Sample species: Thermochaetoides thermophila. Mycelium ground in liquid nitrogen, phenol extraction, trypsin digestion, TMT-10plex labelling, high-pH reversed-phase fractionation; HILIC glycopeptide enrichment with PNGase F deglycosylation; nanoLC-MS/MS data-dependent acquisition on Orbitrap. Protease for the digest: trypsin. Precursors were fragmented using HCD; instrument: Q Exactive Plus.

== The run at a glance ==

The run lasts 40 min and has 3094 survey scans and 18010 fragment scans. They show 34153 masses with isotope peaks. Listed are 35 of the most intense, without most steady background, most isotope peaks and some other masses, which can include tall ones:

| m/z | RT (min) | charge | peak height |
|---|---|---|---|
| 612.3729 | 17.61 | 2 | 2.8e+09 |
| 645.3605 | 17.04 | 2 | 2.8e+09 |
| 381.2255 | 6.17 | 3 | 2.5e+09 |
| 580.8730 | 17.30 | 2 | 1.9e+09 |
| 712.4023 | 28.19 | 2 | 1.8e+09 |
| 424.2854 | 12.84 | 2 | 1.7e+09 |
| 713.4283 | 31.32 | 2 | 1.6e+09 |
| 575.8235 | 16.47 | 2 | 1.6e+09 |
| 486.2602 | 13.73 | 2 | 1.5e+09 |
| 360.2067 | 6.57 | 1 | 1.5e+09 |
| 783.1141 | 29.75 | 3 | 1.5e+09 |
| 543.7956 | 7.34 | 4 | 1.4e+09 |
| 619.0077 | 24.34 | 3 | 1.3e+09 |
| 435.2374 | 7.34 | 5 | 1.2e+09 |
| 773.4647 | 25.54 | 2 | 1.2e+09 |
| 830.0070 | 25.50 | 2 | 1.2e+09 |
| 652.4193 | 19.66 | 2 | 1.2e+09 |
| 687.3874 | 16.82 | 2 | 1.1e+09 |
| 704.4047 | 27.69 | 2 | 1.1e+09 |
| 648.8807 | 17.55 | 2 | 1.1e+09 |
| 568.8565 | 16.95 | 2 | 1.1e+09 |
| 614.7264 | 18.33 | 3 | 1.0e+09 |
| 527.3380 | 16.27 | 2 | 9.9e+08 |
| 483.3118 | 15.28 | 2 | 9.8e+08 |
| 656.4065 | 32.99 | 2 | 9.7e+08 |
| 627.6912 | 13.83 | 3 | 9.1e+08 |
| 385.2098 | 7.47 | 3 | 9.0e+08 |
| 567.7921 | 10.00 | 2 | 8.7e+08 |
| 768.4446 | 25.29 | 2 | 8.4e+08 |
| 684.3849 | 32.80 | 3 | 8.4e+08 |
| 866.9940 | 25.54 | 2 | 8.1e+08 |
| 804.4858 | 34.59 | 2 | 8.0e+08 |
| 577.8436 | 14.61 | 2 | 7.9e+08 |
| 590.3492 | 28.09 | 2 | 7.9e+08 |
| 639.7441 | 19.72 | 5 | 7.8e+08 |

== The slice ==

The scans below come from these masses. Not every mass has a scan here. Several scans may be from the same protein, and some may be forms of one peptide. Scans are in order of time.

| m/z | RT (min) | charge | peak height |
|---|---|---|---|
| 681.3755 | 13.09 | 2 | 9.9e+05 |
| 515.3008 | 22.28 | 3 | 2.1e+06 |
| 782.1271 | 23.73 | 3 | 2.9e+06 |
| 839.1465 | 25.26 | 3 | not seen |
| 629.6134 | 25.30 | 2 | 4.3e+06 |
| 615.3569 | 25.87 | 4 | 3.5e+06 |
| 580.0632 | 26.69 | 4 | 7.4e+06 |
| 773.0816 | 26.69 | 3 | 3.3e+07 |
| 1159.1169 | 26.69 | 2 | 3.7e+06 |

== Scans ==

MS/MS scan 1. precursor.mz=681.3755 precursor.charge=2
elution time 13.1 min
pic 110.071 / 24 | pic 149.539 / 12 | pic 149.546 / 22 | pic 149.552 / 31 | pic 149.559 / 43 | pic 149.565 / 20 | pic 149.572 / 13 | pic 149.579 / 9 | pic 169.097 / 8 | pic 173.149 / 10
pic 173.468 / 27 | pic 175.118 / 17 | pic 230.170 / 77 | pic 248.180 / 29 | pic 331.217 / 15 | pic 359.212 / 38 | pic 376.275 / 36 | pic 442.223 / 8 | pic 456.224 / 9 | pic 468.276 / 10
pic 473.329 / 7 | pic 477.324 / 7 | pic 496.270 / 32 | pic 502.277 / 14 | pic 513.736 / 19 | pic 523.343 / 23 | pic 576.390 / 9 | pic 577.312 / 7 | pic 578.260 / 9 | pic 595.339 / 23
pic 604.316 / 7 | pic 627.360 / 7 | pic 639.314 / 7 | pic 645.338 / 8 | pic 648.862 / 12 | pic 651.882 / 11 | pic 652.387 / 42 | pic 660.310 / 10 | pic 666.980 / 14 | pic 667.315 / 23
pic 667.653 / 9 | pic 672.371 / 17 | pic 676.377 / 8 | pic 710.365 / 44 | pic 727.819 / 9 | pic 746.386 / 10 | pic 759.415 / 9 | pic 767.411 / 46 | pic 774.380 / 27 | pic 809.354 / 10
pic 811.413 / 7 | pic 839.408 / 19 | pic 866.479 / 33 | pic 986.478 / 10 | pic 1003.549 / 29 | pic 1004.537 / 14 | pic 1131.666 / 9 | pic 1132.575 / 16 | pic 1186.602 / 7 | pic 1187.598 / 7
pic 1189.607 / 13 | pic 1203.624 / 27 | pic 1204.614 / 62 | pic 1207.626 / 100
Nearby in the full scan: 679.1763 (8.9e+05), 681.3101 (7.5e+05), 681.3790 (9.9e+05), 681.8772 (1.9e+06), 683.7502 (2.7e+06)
Leading candidate: [+229.1629]-EHVN[+0.9840]EFK[+229.1629] (secure, 99%)
Marked peaks: 110.071 = H immonium, 230.170 = cleaved tag, 331.217 = a1, 359.212 = b1, 376.275 = y1, 468.276 = a2, 496.270 = b2, 502.277 = y6++, 523.343 = y2, 595.339 = b3, 652.387 = y3, 672.371 = p-H2O++, 710.365 = b4, 767.411 = y4, 811.413 = a5, 839.408 = b5, 866.479 = y5, 986.478 = b6

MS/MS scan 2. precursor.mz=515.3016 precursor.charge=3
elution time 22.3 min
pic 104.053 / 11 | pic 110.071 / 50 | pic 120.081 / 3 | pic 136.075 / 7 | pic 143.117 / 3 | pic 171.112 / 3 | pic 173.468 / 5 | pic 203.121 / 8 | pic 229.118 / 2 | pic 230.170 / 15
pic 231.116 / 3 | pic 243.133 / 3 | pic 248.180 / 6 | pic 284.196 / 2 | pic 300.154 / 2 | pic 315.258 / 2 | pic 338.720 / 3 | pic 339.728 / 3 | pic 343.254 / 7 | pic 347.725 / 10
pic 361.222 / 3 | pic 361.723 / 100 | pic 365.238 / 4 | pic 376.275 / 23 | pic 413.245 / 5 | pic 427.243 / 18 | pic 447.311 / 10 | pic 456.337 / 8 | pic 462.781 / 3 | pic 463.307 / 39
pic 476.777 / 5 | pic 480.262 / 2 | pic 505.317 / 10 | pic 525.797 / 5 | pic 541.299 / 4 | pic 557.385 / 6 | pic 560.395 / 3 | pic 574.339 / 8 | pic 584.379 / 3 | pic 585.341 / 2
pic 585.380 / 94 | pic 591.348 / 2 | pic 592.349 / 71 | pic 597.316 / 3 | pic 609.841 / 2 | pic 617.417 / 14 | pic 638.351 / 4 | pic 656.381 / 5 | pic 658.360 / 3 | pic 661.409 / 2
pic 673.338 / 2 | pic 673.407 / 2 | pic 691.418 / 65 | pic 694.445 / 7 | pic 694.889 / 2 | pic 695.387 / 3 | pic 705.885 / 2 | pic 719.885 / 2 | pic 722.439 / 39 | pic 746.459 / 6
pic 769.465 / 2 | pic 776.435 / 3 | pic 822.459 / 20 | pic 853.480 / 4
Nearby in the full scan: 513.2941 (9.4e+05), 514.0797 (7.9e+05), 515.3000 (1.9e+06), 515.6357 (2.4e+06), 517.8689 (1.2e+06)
Leading candidate: [+229.1629]-ILQ[+0.9840]HMVESK[+229.1629] (secure, 99%)
Marked peaks: 104.053 = M immonium, 110.071 = H immonium, 203.121 = int MV-CO, 229.118 = int VE, 230.170 = cleaved tag, 231.116 = int MV, 243.133 = int LQ[+0.9840], 315.258 = a1, 343.254 = b1, 361.723 = b4++, 376.275 = y1, 427.243 = b5++, 456.337 = b2, 463.307 = y2, 476.777 = b6++, 480.262 = y6++, 541.299 = b7++, 557.385 = a3, 574.339 = y3-H2O, 585.380 = b3, 592.349 = y3, 673.407 = y4-H2O, 691.418 = y4, 694.445 = a4, 722.439 = b4, 822.459 = y5, 853.480 = b5

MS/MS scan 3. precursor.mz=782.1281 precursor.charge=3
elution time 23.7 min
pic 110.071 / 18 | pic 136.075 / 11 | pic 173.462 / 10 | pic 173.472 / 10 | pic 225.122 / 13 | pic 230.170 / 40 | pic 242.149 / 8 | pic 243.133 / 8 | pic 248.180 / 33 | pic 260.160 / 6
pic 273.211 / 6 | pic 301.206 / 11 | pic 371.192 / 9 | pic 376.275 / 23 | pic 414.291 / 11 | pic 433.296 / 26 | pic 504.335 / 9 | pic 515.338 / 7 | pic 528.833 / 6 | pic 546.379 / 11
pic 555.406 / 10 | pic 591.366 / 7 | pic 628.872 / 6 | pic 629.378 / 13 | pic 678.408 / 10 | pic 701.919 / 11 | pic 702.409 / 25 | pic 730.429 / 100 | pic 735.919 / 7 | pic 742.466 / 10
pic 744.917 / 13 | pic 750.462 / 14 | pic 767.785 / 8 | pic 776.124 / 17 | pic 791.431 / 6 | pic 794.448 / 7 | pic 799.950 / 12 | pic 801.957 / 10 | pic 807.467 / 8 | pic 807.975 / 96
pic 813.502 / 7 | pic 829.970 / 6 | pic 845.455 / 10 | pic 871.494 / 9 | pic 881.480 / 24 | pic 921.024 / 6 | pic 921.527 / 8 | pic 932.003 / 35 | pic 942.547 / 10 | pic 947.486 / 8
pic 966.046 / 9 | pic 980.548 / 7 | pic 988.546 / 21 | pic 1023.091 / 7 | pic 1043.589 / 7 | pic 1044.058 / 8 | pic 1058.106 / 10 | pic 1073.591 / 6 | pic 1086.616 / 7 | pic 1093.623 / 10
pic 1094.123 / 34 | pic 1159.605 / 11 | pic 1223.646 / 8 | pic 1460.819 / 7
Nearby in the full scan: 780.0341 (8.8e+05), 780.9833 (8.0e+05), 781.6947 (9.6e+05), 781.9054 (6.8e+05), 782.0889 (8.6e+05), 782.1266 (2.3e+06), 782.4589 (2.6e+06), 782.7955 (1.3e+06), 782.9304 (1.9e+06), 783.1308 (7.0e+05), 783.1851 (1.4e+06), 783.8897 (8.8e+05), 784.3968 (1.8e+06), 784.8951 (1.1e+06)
Leading candidate: [+229.1629]-ALTNLAETVK[+229.1629]DPEQK[+229.1629] (secure, 99%)
Marked peaks: 230.170 = cleaved tag, 273.211 = a1, 301.206 = b1, 376.275 = y1, 414.291 = b2, 504.335 = y2, 515.338 = b3, 629.378 = b4, 701.919 = y8++, 730.429 = y4, 742.466 = b5, 750.462 = b10++, 776.124 = p-H2O+++, 801.957 = y10++, 807.975 = b11++, 813.502 = b6, 845.455 = y5, 921.024 = b13++, 921.527 = b13++ iso1, 942.547 = b7, 966.046 = y13++, 1043.589 = b8

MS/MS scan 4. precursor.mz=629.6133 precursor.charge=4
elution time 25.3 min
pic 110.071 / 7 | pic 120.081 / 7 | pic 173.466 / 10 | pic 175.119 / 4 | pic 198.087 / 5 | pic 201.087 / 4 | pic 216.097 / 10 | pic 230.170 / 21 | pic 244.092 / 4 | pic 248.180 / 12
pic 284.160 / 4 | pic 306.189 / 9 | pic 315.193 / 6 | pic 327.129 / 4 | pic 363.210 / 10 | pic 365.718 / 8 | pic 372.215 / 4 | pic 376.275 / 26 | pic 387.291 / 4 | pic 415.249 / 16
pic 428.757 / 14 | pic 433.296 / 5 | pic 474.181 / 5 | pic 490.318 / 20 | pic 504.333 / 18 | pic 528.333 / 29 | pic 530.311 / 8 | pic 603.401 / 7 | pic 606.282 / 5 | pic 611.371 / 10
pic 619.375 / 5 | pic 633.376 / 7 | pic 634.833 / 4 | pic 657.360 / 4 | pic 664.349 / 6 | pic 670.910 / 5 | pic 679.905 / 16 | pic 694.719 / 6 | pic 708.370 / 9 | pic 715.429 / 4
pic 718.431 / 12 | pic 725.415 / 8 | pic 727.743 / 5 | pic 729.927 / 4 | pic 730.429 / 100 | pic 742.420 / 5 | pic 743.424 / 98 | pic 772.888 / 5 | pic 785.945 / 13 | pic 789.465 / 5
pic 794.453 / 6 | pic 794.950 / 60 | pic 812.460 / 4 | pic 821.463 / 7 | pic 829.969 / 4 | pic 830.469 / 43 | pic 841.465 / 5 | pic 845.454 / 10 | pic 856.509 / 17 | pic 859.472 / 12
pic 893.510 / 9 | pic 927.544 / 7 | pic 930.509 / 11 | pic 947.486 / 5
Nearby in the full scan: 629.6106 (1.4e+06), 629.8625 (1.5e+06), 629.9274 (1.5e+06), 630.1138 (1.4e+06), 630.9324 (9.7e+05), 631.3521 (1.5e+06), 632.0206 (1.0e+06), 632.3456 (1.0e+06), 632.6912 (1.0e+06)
Leading candidate: [+229.1629]-NALTNLAE[+57.0215]TVK[+229.1629]DPEQK[+229.1629] (uncertain, 40%); alternatively [+229.1629]-NALTNLAETVK[+229.1629]D[+57.0215]PEQK[+229.1629] (outside chance, 20%)
The fragments leave the site open.
Marked peaks, assuming the first: 198.087 = int TN-H2O, 216.097 = int TN, 230.170 = cleaved tag, 365.718 = y4++, 376.275 = y1, 415.249 = b2, 504.333 = y2, 528.333 = b3, 611.371 = b4-H2O, 633.376 = y3, 715.429 = a5, 725.415 = b5-H2O, 730.429 = y4, 743.424 = b5, 785.945 = y9-H2O++, 794.950 = y9++, 821.463 = y10-H2O++, 830.469 = y10++, 845.454 = y5, 856.509 = b6, 893.510 = b12++, 927.544 = b7

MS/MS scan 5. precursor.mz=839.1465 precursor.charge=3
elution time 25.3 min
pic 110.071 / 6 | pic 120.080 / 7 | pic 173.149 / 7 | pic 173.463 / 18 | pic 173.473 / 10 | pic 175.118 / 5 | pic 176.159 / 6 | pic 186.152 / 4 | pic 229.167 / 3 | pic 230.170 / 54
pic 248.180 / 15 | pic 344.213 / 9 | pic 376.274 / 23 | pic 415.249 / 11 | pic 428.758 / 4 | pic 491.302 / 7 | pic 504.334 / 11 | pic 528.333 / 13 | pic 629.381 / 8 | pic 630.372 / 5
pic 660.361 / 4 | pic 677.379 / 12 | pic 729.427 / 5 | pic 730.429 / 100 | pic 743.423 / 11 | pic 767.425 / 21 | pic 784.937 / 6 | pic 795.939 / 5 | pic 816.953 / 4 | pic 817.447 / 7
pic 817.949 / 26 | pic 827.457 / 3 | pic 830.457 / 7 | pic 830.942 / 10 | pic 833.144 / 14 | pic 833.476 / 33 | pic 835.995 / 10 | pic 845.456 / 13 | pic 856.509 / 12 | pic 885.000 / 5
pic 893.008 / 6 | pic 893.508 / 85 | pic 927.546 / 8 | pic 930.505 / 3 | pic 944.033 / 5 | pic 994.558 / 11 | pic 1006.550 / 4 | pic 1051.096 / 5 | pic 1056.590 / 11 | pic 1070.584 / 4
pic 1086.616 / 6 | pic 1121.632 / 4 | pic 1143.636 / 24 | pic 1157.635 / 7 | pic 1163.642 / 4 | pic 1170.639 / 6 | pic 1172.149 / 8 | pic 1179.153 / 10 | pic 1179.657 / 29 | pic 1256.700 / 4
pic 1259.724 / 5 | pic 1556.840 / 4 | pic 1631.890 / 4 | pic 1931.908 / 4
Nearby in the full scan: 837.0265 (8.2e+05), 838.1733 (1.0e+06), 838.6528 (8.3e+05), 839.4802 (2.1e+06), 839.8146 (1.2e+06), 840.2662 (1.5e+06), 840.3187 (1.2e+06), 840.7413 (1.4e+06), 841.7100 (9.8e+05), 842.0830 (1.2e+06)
Compared with scan 3, this peptide measures about 171.06 Da heavier. Recurring here: scan 3's y1, y2 and y4. Moved by the same mass, divided by the ion's charge: scan 3's b11++ to 893.508 (b12++ here), b13++ to 1006.550 (b14++ here).
Leading candidate: [+229.1629]-NALTNLAETVK[+229.1629]D[+57.0215]PEQK[+229.1629] (favoured, 80%)
Marked peaks: 230.170 = cleaved tag, 344.213 = b1, 376.274 = y1, 415.249 = b2, 504.334 = y2, 528.333 = b3, 629.381 = b4, 630.372 = y6++, 730.429 = y4, 743.423 = b5, 833.144 = p-H2O+++, 833.476 = p-NH3+++, 856.509 = b6, 885.000 = b12-NH3++, 893.508 = b12++, 927.546 = b7, 944.033 = y12++, 994.558 = y13++, 1006.550 = b14++, 1051.096 = y14++, 1056.590 = b8, 1070.584 = b15++, 1086.616 = y15++, 1157.635 = b9, 1256.700 = b10, 1259.724 = y6

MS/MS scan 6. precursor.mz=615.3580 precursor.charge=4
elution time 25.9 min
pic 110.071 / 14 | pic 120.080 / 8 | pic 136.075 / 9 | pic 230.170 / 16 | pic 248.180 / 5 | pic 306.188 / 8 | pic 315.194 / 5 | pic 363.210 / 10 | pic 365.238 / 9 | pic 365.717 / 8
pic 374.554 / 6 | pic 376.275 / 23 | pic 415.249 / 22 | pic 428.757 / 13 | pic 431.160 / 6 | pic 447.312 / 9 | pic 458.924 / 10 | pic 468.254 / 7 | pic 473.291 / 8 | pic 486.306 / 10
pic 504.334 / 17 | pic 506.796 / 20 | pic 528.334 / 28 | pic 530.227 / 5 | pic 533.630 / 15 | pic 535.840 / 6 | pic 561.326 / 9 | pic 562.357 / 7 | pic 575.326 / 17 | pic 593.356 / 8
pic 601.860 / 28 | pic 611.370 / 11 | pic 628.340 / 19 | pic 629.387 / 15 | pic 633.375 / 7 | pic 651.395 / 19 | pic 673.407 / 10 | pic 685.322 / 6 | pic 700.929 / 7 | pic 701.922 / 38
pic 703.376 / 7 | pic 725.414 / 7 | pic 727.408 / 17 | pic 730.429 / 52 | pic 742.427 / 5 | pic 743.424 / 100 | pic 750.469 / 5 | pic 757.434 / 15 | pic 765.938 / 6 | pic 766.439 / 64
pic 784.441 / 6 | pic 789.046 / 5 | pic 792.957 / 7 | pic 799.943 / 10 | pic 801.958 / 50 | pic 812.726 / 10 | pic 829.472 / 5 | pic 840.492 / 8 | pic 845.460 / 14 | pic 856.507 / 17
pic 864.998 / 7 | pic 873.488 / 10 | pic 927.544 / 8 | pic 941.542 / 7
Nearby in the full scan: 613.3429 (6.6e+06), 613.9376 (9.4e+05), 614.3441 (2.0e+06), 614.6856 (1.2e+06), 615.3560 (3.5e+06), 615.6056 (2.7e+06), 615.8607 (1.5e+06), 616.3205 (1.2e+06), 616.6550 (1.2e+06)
Against scan 3, the neutral mass is about 114.04 Da heavier. Recurring here: that scan's y1, y2, y4, y5, y8++ and y10++. Shifted by that mass: that scan's b1 to 415.249 (b2 here), b2 to 528.334 (b3 here), b3 to 629.387 (b4 here), b4 to 743.424 (b5 here), b5 to 856.507 (b6 here).
Leading candidate: [+229.1629]-NALTNLAETVK[+229.1629]DPEQK[+229.1629] (secure, 99%)
Marked peaks: 230.170 = cleaved tag, 365.717 = y4++, 376.275 = y1, 415.249 = b2, 473.291 = int K[+229.1629]D, 504.334 = y2, 528.334 = b3, 601.860 = y6++, 611.370 = b4-H2O, 629.387 = b4, 633.375 = y3, 651.395 = y7++, 673.407 = int TVK[+229.1629]D, 701.922 = y8++, 725.414 = b5-H2O, 730.429 = y4, 743.424 = b5, 757.434 = y9-H2O++, 766.439 = y9++, 792.957 = y10-H2O++, 801.958 = y10++, 845.460 = y5, 856.507 = b6, 864.998 = b12++, 927.544 = b7

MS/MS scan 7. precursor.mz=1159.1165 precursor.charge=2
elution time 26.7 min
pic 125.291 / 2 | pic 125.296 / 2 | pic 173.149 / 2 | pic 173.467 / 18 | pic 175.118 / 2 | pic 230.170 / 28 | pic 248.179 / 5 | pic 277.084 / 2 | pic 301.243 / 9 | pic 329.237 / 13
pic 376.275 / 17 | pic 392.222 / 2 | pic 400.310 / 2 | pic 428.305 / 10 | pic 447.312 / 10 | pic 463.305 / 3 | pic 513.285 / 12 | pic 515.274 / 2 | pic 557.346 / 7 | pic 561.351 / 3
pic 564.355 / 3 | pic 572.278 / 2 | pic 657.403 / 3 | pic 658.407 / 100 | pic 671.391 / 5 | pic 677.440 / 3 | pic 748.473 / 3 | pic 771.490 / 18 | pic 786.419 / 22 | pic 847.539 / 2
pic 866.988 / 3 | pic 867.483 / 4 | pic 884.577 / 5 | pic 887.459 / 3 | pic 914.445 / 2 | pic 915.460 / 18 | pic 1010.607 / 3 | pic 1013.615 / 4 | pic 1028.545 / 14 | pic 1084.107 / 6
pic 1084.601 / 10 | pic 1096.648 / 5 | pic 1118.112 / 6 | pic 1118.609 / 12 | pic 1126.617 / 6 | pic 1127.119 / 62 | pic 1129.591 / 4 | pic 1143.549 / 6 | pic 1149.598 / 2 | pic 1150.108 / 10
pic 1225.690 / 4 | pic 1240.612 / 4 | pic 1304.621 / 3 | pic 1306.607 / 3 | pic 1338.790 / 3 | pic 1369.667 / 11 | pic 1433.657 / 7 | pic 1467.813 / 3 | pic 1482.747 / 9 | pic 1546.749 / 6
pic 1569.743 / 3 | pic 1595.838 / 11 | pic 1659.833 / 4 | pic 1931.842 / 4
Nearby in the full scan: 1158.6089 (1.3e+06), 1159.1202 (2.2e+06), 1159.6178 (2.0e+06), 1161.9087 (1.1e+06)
Leading candidate: [+229.1629]-VVENDELEM[+15.9949]EIIPNAK[+229.1629] (secure, 99%)
Marked peaks: 230.170 = cleaved tag, 277.084 = int EM[+15.9949], 301.243 = a1, 329.237 = b1, 376.275 = y1, 400.310 = a2, 428.305 = b2, 447.312 = y2, 557.346 = b3, 561.351 = y3, 658.407 = y4, 671.391 = b4, 771.490 = y5, 786.419 = b5, 884.577 = y6, 887.459 = a6, 915.460 = b6, 1013.615 = y7, 1028.545 = b7, 1096.648 = y8-CH4SO, 1127.119 = p-CH4SO++, 1150.108 = p-H2O++, 1225.690 = y9-CH4SO, 1304.621 = b9, 1369.667 = b10-CH4SO, 1433.657 = b10, 1467.813 = y11-CH4SO, 1482.747 = b11-CH4SO, 1546.749 = b11, 1595.838 = b12-CH4SO, 1659.833 = b12

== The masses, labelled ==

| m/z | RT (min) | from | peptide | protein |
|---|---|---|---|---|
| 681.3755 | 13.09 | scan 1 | [+229.1629]-EHVN[+0.9840]EFK[+229.1629] | UTP--glucose-1-phosphate uridylyltransferase (G0SBJ0) |
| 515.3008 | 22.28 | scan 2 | [+229.1629]-ILQ[+0.9840]HMVESK[+229.1629] | UTP--glucose-1-phosphate uridylyltransferase (G0SBJ0) |
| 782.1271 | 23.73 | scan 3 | [+229.1629]-ALTNLAETVK[+229.1629]DPEQK[+229.1629] | UTP--glucose-1-phosphate uridylyltransferase (G0SBJ0) |
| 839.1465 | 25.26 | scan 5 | [+229.1629]-NALTNLAETVK[+229.1629]D[+57.0215]PEQK[+229.1629] (uncertain) | UTP--glucose-1-phosphate uridylyltransferase (G0SBJ0), if the peptide is right |
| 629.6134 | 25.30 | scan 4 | [+229.1629]-NALTNLAE[+57.0215]TVK[+229.1629]DPEQK[+229.1629] (only a guess) | UTP--glucose-1-phosphate uridylyltransferase (G0SBJ0), if the peptide is right |
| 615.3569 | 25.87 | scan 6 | [+229.1629]-NALTNLAETVK[+229.1629]DPEQK[+229.1629] | UTP--glucose-1-phosphate uridylyltransferase (G0SBJ0) |
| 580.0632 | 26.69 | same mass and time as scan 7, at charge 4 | [+229.1629]-VVENDELEM[+15.9949]EIIPNAK[+229.1629] | UTP--glucose-1-phosphate uridylyltransferase (G0SBJ0) |
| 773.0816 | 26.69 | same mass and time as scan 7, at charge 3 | [+229.1629]-VVENDELEM[+15.9949]EIIPNAK[+229.1629] | UTP--glucose-1-phosphate uridylyltransferase (G0SBJ0) |
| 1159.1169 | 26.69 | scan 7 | [+229.1629]-VVENDELEM[+15.9949]EIIPNAK[+229.1629] | UTP--glucose-1-phosphate uridylyltransferase (G0SBJ0) |

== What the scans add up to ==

- Scans 1, 2, 3, 6 and 7: 5 peptides of UTP--glucose-1-phosphate uridylyltransferase (CTHT_0053750, G0SBJ0, Chaetomium thermophilum). These scans cover residues 131-146, 356-364, 402-408 and 431-446 of its 602 residues. Scans 4 and 5 may belong here too.